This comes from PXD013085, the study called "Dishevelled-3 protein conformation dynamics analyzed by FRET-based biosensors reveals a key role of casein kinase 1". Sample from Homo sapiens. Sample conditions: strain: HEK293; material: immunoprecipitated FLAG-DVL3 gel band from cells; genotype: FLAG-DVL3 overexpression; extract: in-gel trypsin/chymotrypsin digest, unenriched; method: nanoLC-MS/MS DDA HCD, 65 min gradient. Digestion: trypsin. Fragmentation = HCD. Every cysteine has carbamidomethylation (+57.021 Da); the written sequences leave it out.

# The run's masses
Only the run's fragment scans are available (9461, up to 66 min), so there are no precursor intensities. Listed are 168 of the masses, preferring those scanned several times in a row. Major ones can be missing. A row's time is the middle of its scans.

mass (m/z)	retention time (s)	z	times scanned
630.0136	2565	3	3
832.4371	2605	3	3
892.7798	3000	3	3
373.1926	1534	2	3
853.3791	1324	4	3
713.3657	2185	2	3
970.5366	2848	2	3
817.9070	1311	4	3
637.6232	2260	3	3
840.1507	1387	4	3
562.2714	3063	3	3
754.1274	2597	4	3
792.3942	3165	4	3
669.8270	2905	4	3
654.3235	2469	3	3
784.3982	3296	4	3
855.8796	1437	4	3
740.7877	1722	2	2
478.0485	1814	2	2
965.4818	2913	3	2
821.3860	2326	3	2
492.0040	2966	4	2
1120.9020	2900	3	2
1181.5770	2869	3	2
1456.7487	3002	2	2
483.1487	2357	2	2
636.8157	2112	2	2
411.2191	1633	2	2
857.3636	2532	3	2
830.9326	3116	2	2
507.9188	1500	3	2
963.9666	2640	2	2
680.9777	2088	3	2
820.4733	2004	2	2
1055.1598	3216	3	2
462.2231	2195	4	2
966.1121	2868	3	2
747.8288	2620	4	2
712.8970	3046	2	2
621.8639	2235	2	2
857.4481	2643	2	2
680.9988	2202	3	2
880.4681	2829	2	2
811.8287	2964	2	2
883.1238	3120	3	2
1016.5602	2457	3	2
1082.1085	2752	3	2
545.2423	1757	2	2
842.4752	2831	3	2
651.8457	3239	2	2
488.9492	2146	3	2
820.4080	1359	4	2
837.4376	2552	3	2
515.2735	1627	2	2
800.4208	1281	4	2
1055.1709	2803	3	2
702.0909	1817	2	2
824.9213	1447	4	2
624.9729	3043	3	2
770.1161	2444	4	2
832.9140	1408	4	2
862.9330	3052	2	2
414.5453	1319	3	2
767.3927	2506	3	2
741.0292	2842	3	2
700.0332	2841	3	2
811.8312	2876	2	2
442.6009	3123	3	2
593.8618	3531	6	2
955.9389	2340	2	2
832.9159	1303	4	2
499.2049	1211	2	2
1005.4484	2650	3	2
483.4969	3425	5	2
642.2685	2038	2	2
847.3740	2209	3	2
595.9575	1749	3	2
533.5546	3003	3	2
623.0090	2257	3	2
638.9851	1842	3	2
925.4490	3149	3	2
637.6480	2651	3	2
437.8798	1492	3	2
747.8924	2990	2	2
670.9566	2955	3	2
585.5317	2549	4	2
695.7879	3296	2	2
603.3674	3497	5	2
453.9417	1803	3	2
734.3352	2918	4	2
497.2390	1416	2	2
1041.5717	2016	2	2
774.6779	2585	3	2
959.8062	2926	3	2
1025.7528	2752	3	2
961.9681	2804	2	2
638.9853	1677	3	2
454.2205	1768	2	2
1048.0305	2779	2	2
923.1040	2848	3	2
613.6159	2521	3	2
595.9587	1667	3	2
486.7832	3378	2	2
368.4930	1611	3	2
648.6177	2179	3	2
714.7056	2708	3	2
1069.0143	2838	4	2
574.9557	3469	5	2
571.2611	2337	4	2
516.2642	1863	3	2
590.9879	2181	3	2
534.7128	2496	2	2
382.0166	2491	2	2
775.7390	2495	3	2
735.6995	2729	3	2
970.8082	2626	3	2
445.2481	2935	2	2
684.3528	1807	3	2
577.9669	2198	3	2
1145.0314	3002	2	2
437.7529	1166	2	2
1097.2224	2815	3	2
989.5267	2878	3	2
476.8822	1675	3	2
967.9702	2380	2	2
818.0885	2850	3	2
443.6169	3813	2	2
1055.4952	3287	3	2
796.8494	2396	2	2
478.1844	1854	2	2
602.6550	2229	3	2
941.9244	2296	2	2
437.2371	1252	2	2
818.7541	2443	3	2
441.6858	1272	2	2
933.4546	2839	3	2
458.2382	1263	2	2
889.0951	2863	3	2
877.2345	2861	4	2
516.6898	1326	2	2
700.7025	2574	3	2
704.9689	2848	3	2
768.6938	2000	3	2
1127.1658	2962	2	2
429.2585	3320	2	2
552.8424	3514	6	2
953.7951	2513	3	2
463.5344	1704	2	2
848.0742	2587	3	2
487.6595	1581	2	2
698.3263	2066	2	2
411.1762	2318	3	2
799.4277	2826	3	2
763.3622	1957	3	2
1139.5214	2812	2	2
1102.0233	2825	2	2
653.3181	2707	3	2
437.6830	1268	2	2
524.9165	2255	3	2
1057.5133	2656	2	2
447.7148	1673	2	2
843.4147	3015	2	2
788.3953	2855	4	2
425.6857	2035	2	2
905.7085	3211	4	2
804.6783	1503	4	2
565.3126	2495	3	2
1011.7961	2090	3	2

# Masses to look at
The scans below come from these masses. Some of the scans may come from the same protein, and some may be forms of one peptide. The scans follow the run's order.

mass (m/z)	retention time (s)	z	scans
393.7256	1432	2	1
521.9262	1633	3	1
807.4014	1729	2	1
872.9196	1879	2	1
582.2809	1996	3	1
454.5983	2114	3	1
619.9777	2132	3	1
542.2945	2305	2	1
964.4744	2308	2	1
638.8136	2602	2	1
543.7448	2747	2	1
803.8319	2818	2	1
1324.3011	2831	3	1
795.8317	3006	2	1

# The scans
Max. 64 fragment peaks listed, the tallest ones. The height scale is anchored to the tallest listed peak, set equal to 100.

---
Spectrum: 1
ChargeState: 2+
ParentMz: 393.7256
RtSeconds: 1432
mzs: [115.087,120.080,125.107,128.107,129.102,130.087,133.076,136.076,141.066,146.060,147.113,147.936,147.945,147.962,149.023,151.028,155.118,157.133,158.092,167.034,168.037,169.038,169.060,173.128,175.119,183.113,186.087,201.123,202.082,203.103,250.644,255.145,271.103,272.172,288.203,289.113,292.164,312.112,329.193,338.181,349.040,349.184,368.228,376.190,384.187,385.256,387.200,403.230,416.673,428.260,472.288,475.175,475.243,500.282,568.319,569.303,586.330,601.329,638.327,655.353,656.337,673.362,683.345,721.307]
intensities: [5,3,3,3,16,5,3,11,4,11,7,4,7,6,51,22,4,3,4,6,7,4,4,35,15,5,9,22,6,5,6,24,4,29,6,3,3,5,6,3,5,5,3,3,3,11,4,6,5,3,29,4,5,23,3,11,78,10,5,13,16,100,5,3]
Rank 1: LSNSPLR [very strong]
Marked peaks: 158.092: y1-NH3; 173.128: a2; 175.119: y1; 183.113: b2-H2O; 201.123: b2; 202.082: internal SN; 271.103: internal SNS-H2O; 288.203: y2; 289.113: internal SNS; 368.228: y3-NH3; 384.187: b4-H2O; 385.256: y3; 472.288: y4; 568.319: y5-H2O; 569.303: y5-NH3; 586.330: y5; 655.353: y6-H2O; 656.337: y6-NH3; 673.362: y6

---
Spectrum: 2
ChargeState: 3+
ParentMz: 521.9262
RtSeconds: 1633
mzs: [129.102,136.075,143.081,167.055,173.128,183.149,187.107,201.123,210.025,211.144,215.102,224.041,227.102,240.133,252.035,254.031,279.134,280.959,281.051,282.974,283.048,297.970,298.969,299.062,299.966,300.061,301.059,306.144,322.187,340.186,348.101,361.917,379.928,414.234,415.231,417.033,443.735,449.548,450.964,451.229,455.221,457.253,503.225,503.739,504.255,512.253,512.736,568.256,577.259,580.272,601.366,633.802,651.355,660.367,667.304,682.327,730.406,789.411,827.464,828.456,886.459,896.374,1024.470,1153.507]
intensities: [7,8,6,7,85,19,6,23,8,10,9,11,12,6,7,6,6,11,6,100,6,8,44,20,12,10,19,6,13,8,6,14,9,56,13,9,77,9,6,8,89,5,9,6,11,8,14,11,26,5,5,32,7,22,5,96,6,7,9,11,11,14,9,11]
Rank 1: TVPLEKDNSEEFR [very strong]
Marked peaks: 173.128: a2; 201.123: b2; 322.187: y2; 340.186: internal PLE; 451.229: y3; 455.221: y11^3+; 512.736: y8^2+; 568.256: y9-H2O^2+; 577.259: y9^2+; 580.272: y4; 633.802: y10^2+; 667.304: y5; 682.327: y11^2+; 896.374: y7; 1024.470: y8; 1153.507: y9

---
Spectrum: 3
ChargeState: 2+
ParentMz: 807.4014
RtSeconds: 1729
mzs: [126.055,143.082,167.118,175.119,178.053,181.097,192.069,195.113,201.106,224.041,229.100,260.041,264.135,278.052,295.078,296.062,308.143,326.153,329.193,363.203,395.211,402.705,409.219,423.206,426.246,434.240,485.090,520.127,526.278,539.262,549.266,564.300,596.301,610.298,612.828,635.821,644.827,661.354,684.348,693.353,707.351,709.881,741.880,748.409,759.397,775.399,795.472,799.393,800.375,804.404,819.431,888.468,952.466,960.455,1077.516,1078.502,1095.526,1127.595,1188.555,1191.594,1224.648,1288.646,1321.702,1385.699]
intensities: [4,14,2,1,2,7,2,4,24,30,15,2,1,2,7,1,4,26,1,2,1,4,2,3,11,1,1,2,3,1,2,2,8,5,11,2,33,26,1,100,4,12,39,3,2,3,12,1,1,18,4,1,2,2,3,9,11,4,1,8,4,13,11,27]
Rank 1: MPPPPAAM[+15.9949]GPPGAPPGR [very strong]
Marked peaks: 143.082: internal AA; 167.118: internal PP-CO; 175.119: y1; 195.113: internal PP; 201.106: a2; 229.100: b2; 308.143: b3-H2O; 326.153: b3; 329.193: y3; 363.203: internal PPPA; 395.211: a4; 409.219: y4-NH3; 423.206: b4; 426.246: y4; 434.240: internal PPPAA; 539.262: y12-NH3^2+; 564.300: y13-CH4SO^2+; 596.301: y13^2+; 612.828: y14-CH4SO^2+; 644.827: y14^2+; 661.354: y15-CH4SO^2+; 693.353: y15^2+; 709.881: y16-CH4SO^2+; 741.880: y16^2+; 748.409: y8; 775.399: prec-CH4SO^2+; 888.468: y10-CH4SO; 952.466: y10; 1077.516: y12-NH3; 1127.595: y13-CH4SO; 1188.555: b13; 1191.594: y13; 1224.648: y14-CH4SO; 1288.646: y14; 1321.702: y15-CH4SO; 1385.699: y15

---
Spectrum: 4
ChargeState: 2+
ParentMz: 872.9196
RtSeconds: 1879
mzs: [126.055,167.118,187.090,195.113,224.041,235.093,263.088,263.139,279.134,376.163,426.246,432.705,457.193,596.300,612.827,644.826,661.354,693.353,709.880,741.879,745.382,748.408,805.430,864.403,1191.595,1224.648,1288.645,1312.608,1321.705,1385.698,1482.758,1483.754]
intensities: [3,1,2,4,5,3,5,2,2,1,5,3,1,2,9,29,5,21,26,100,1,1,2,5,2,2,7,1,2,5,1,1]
Relative to scan 3, the neutral mass is about 131.04 Da heavier. Recurring here: that scan's y8, y13, y13^2+, y14, y14^2+, y15, y15^2+ and y16^2+. Moved by the same mass: scan 3's b3 to 457.193 (b4 here).
Rank 1: MMPPPPAAM[+15.9949]GPPGAPPGR [strong]
Marked peaks: 167.118: internal PP-CO; 195.113: internal PP; 235.093: a2; 263.088: b2; 426.246: y4; 457.193: b4; 596.300: y13^2+; 612.827: y14-CH4SO^2+; 644.826: y14^2+; 661.354: y15-CH4SO^2+; 693.353: y15^2+; 709.880: y16-CH4SO^2+; 741.879: y16^2+; 748.408: y8; 805.430: y9; 864.403: prec-NH3^2+; 1191.595: y13; 1224.648: y14-CH4SO; 1288.645: y14; 1321.705: y15-CH4SO; 1385.698: y15; 1482.758: y16; 1483.754: y16 iso1

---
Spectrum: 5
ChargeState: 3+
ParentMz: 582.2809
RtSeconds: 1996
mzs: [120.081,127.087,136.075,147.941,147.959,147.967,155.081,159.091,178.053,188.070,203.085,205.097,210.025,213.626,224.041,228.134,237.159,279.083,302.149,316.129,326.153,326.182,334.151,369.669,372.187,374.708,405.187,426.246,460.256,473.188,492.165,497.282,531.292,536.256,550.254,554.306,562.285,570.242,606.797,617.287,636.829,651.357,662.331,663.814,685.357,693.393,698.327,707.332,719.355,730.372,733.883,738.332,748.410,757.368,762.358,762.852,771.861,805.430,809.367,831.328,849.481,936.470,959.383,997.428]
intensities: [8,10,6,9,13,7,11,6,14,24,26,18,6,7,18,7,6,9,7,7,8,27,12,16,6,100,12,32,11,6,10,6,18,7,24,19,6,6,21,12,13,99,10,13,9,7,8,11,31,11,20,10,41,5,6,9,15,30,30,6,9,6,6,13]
Same neutral mass as scan 4, at another charge, but 2 min later. A modification may sit on another residue here, which would move the fragments between the two sites. Recurring here: scan 4's y4, y8 and y9.
Rank 1: M[+15.9949]MPPPPAAMGPPGAPPGR [moderate]; or MM[+15.9949]PPPPAAMGPPGAPPGR [very weak]
The peaks do not settle the modification site.
Marked peaks (first sequence): 127.087: internal GP-CO; 155.081: internal GP; 203.085: internal AM; 213.626: y4^2+; 279.083: b2; 326.153: internal MPP; 326.182: y7^2+; 374.708: y8^2+; 426.246: y4; 460.256: internal PPPPA; 473.188: b4; 497.282: y5; 531.292: internal PPPPAA; 554.306: y6; 570.242: b5; 636.829: y14^2+; 651.357: y7; 685.357: y15^2+; 733.883: y16^2+; 738.332: b7; 748.410: y8; 805.430: y9; 809.367: b8; 936.470: y10; 997.428: b10

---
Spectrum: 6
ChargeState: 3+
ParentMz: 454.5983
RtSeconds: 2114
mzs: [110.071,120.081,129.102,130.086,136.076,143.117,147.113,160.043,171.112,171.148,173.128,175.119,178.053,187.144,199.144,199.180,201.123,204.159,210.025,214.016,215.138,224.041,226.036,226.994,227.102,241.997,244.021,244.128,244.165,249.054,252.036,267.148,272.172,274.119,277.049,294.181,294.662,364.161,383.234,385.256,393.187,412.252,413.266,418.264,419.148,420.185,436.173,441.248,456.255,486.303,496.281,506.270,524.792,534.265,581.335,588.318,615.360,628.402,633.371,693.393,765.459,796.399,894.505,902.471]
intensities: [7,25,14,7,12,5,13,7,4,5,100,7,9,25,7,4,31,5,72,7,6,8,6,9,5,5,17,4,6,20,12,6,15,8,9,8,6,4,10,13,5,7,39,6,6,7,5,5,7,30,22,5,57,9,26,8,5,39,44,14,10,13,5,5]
Rank 1: SLLGPEHPLASLK [very strong]
Marked peaks: 110.071: imm. H; 129.102: y1-H2O; 130.086: y1-NH3; 147.113: y1; 173.128: a2; 201.123: b2; 364.161: internal PEH; 383.234: y7^2+; 418.264: y4; 496.281: y9^2+; 524.792: y10^2+; 581.335: y11^2+; 628.402: y6; 765.459: y7; 894.505: y8

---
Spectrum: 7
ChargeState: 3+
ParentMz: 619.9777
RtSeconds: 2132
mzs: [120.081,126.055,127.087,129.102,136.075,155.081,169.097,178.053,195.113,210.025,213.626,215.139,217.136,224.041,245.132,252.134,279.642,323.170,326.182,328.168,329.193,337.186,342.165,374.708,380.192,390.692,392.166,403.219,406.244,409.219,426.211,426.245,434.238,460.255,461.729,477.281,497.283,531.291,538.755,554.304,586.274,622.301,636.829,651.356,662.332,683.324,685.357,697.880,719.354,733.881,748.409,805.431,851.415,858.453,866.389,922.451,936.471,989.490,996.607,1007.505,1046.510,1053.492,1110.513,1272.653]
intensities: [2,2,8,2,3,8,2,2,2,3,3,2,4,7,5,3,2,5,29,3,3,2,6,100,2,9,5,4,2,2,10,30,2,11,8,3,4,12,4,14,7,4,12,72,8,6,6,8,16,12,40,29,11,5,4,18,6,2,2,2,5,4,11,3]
Relative to scan 4, the neutral mass is about 113.09 Da heavier. The peaks in common include that scan's y4, y8 and y9.
Rank 1: LMM[+15.9949]PPPPAAMGPPGAPPGR [strong]
Marked peaks: 127.087: internal GP-CO; 155.081: internal GP; 169.097: internal PA; 195.113: internal PP; 213.626: y4^2+; 217.136: a2; 245.132: b2; 252.134: internal GPP; 323.170: internal PPGA; 326.182: y7^2+; 328.168: b3-CH4SO; 329.193: y3; 337.186: internal PPAA; 374.708: y8^2+; 392.166: b3; 403.219: y9^2+; 409.219: y4-NH3; 426.245: y4; 434.238: internal PPPAA; 460.255: internal PPPPA; 497.283: y5; 531.291: internal PPPPAA; 554.304: y6; 586.274: b5; 636.829: y14^2+; 651.356: y7; 683.324: b6; 685.357: y15^2+; 733.881: y16^2+; 748.409: y8; 805.431: y9; 851.415: b8; 858.453: b9-CH4SO; 922.451: b9; 936.471: y10; 989.490: b10-CH4SO; 1007.505: y11; 1046.510: b11-CH4SO; 1053.492: b10; 1110.513: b11; 1272.653: y14

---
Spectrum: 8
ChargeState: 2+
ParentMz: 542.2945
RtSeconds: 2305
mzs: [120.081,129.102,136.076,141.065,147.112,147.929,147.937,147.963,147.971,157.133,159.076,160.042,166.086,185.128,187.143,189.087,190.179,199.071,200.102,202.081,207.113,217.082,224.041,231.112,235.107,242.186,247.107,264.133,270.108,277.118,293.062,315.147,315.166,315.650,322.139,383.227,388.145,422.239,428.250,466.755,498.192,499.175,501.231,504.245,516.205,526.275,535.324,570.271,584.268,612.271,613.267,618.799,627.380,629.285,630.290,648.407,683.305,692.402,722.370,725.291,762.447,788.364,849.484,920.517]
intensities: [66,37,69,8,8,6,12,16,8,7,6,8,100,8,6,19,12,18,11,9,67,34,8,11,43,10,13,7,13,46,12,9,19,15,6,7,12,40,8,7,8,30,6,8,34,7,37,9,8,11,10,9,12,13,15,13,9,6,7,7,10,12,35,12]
Rank 1: YASNLLKAGF [very strong]
Marked peaks: 120.081: imm. F; 136.076: imm. Y; 141.065: internal AS-H2O; 159.076: internal AS; 166.086: y1; 202.081: internal SN; 207.113: a2; 235.107: b2; 242.186: internal LK; 315.166: internal SNL; 322.139: b3; 422.239: y4; 428.250: internal SNLL; 535.324: y5; 648.407: y6; 762.447: y7; 849.484: y8; 920.517: y9

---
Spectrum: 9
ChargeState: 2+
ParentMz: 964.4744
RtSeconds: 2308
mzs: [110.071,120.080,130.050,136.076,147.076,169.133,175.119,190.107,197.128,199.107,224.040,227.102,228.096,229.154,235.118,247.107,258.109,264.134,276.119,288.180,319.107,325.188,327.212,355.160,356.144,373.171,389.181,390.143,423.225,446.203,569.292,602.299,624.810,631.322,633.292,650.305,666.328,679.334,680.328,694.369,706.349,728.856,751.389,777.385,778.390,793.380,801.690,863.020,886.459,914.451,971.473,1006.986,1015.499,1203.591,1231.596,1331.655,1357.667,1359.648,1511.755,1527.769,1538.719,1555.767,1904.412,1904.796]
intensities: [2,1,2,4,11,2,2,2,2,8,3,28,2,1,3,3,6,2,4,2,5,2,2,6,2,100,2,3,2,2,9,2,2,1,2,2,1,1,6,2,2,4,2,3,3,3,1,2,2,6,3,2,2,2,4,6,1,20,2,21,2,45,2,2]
Rank 1: IGRFGYGYGPYQPVPEQ [very strong]
Marked peaks: 120.080: imm. F; 130.050: y1-NH3; 136.076: imm. Y; 147.076: y1; 169.133: internal PV-CO; 197.128: internal PV; 199.107: internal PE-CO; 227.102: internal PE; 258.109: y2-H2O; 276.119: y2; 325.188: internal QPV; 327.212: b3; 355.160: y3-H2O; 356.144: y3-NH3; 373.171: y3; 389.181: internal PYQ; 423.225: internal PVPE; 446.203: internal GPYQ; 569.292: y5; 679.334: y6-H2O; 680.328: b12^2+; 694.369: b6; 728.856: b13^2+; 751.389: b7; 778.390: b14^2+; 886.459: a8; 914.451: b8; 971.473: b9; 1203.591: a11; 1231.596: b11; 1331.655: a12; 1359.648: b12; 1527.769: a14; 1555.767: b14

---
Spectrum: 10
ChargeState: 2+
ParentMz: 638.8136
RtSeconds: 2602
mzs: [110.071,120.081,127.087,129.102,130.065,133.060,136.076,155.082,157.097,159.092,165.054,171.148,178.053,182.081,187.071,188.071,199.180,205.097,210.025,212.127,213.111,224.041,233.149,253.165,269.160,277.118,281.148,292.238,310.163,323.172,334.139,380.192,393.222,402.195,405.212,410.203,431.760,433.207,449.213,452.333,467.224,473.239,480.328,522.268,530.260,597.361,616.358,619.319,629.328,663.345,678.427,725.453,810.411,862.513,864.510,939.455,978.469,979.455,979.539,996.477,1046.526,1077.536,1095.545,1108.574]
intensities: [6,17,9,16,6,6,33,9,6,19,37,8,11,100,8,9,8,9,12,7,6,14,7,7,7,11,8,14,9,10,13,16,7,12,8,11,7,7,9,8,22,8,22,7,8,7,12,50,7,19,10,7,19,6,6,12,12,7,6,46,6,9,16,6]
Rank 1: GPPQSPVFEGVY [very strong]
Marked peaks: 120.081: imm. F; 127.087: a2; 129.102: internal GV-CO; 136.076: imm. Y; 155.082: b2; 157.097: internal GV; 182.081: y1; 187.071: internal EG; 277.118: internal FE; 281.148: y2; 323.172: internal PPQ; 334.139: internal FEG; 380.192: b4; 410.203: internal PPQS; 433.207: internal VFEG; 449.213: b5-H2O; 467.224: b5; 473.239: internal PVFE; 530.260: internal PVFEG; 629.328: internal PVFEGV; 663.345: b7; 810.411: b8; 939.455: b9; 978.469: b10-H2O; 979.455: b10-NH3; 996.477: b10; 1077.536: b11-H2O; 1095.545: b11

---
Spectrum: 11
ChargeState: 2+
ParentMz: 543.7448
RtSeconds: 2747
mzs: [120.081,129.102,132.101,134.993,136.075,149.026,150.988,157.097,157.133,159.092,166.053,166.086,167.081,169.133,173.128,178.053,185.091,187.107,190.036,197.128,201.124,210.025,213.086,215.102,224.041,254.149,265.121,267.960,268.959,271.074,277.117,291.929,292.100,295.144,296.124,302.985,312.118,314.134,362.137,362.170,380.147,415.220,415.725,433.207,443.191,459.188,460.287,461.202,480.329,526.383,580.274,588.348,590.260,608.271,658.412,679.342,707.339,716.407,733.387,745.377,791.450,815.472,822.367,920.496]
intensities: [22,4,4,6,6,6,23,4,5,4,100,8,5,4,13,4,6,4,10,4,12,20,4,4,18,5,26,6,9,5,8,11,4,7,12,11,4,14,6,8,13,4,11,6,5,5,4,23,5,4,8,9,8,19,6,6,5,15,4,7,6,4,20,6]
Rank 1: PSEFFVDVM[+15.9949] [very strong]
Marked peaks: 120.081: imm. F; 157.097: a2; 166.053: y1; 167.081: b2-H2O; 185.091: b2; 187.107: internal VD-CO; 201.124: y2-CH4SO; 215.102: internal VD; 265.121: y2; 277.117: internal EF; 295.144: internal FF; 296.124: b3-H2O; 314.134: b3; 362.137: y3-H2O; 362.170: internal FVD; 380.147: y3; 415.220: y4-CH4SO; 433.207: a4; 443.191: b4-H2O; 461.202: b4; 580.274: a5; 590.260: b5-H2O; 608.271: b5; 679.342: a6; 707.339: b6; 822.367: b7

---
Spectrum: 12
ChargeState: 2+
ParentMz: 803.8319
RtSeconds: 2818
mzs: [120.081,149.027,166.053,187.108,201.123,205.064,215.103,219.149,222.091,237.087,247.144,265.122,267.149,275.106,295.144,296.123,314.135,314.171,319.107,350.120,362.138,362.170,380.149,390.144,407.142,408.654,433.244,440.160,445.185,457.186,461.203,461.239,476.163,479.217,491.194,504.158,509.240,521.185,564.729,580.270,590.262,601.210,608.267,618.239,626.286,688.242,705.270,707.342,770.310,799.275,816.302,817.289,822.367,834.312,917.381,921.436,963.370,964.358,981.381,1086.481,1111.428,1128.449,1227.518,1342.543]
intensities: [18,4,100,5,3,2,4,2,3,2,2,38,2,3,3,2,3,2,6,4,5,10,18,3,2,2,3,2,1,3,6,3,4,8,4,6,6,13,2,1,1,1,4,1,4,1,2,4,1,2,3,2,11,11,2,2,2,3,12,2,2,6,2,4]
Relative to scan 11, this peptide measures about 520.17 Da heavier. Recurring here: that scan's y1, y2 and y3. Shifted by that mass: scan 11's b2 to 705.270 (b7 here), b3 to 834.312 (b8 here), b4 to 981.381 (b9 here), b5 to 1128.449 (b10 here), b6 to 1227.518 (b11 here).
Rank 1: M[+15.9949]AMGNPSEFFVDVM[+15.9949] [moderate]; or MAM[+15.9949]GNPSEFFVDVM[+15.9949] [very weak]
The peaks do not settle the modification site.
Marked peaks (first sequence): 120.081: imm. F; 166.053: y1; 187.108: internal VD-CO; 201.123: y2-CH4SO; 215.103: internal VD; 219.149: internal FV-CO; 247.144: internal FV; 265.122: y2; 267.149: internal FF-CO; 295.144: internal FF; 296.123: internal PSE-H2O; 314.135: internal PSE; 314.171: internal VDV; 350.120: b3; 362.138: y3-H2O; 362.170: internal FVD; 380.149: y3; 407.142: b4; 457.186: b5-CH4SO; 461.203: y4-H2O; 461.239: internal FVDV; 479.217: y4; 504.158: b5-NH3; 509.240: internal FFVD; 521.185: b5; 601.210: b6-NH3; 608.267: internal PSEFF; 618.239: b6; 626.286: y5; 688.242: b7-NH3; 705.270: b7; 707.342: internal PSEFFV; 770.310: b8-CH4SO; 816.302: b8-H2O; 817.289: b8-NH3; 834.312: b8; 917.381: b9-CH4SO; 963.370: b9-H2O; 964.358: b9-NH3; 981.381: b9; 1086.481: y9; 1111.428: b10-NH3; 1128.449: b10; 1227.518: b11; 1342.543: b12

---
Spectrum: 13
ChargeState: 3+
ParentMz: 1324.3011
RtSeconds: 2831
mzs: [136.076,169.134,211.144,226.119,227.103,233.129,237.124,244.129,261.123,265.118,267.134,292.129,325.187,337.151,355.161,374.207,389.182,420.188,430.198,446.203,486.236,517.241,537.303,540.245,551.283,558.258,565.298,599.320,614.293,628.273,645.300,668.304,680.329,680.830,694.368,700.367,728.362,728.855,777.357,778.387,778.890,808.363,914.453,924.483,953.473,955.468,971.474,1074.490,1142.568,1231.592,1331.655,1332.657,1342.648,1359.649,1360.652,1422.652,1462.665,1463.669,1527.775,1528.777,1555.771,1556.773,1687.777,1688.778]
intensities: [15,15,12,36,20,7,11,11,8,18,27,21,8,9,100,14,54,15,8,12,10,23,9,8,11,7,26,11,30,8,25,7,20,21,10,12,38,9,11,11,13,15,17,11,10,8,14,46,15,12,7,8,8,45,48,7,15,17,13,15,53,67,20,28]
Rank 1: IGRFGYGYGPYQPVPEQPLYPQPYQPQYQQYTF as its M+1 isotope [strong]
Marked peaks: 136.076: imm. Y; 267.134: y2; 325.187: internal QPV; 337.151: internal PEQ-H2O; 355.161: internal PEQ; 374.207: internal PLY; 389.182: internal PYQ; 420.188: internal QYQ; 430.198: y3; 446.203: internal GPYQ; 486.236: b9^2+; 517.241: internal QPYQ; 540.245: y4-H2O; 551.283: internal PVPEQ; 558.258: y4; 565.298: internal PEQPL; 599.320: internal PLYPQ; 614.293: internal PQPYQ; 645.300: internal PQYQQ; 668.304: y5-H2O; 680.329: b12^2+; 680.830: b12^2+ iso1; 694.368: b6; 728.362: internal PEQPLY; 728.855: b13^2+; 777.357: internal PYQPQY; 778.387: b14^2+; 778.890: b14^2+ iso1; 808.363: internal PQYQQY; 914.453: b8; 953.473: b9-H2O; 955.468: b17^2+; 971.474: b9; 1074.490: y8; 1231.592: b11; 1331.655: a12; 1332.657: a12 iso1; 1359.649: b12; 1360.652: b12 iso1; 1462.665: y11; 1463.669: y11 iso1; 1527.775: a14; 1528.777: a14 iso1; 1555.771: b14; 1556.773: b14 iso1; 1687.777: y13; 1688.778: y13 iso1

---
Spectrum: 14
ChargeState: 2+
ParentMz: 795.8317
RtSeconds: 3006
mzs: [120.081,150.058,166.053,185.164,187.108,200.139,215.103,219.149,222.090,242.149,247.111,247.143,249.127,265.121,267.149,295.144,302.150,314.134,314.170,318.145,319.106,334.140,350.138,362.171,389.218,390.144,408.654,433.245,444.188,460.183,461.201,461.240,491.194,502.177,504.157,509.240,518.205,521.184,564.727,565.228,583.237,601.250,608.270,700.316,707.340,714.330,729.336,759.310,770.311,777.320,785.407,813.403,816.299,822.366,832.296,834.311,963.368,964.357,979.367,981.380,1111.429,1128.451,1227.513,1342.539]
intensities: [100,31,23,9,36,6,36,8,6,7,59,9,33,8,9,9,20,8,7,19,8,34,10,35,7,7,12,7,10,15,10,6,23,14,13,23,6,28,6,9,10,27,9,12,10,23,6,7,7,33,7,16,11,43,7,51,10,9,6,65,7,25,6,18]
Rank 1: M[+15.9949]AMGNPSEFFVDVM [weak]; or MAM[+15.9949]GNPSEFFVDVM [weak]
The peaks do not settle the modification site.
Marked peaks (first sequence): 120.081: imm. F; 150.058: y1; 249.127: y2; 314.134: internal PSE; 314.170: internal VDV; 362.171: internal FVD; 461.201: internal PSEF; 461.240: internal FVDV; 504.157: b5-NH3; 509.240: internal FFVD; 521.184: b5; 608.270: internal PSEFF; 707.340: internal PSEFFV; 770.311: b8-CH4SO; 816.299: b8-H2O; 834.311: b8; 963.368: b9-H2O; 964.357: b9-NH3; 981.380: b9; 1111.429: b10-NH3; 1128.451: b10; 1227.513: b11; 1342.539: b12

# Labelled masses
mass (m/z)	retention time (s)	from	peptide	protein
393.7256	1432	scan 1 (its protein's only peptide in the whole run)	LSNSPLR	SRRM2 (rests on one peptide)
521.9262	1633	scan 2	TVPLEKDNSEEFR	ATXN2L
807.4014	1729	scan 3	MPPPPAAM[+15.9949]GPPGAPPGR	DVL3
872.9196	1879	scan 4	MMPPPPAAM[+15.9949]GPPGAPPGR	DVL3
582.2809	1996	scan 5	M[+15.9949]MPPPPAAMGPPGAPPGR (site uncertain)	DVL3
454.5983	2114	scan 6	SLLGPEHPLASLK	FAM120A (or a close relative)
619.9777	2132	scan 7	LMM[+15.9949]PPPPAAMGPPGAPPGR	DVL3
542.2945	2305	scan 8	YASNLLKAGF	DVL3
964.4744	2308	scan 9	IGRFGYGYGPYQPVPEQ	STATH
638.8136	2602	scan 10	GPPQSPVFEGVY	ATXN2L
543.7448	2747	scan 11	PSEFFVDVM[+15.9949]	DVL3 (or a close relative)
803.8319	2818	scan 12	M[+15.9949]AMGNPSEFFVDVM[+15.9949] (site uncertain)	DVL3 (or a close relative)
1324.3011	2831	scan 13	IGRFGYGYGPYQPVPEQPLYPQPYQPQYQQYTF as its M+1 isotope	STATH
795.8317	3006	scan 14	M[+15.9949]AMGNPSEFFVDVM (site uncertain)	DVL3 (or a close relative)

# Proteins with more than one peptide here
- Scans 2 and 10: 2 peptides of Ataxin-2-like protein (ATXN2L, Q8WWM7). These scans cover residues 107-118 and 278-290 of its 1075 residues.
- Scans 3, 4, 5, 7, 8, 11, 12 and 14: 6 peptides of Segment polarity protein dishevelled homolog DVL-3 (DVL3, Q92997). These scans cover residues 467-476, 667-685 and 703-716 of its 716 residues. 2 of the peptides could also come from a close relative.
- Scans 9 and 13: 2 peptides of Statherin (STATH, P02808). These scans cover residues 30-62 of its 62 residues.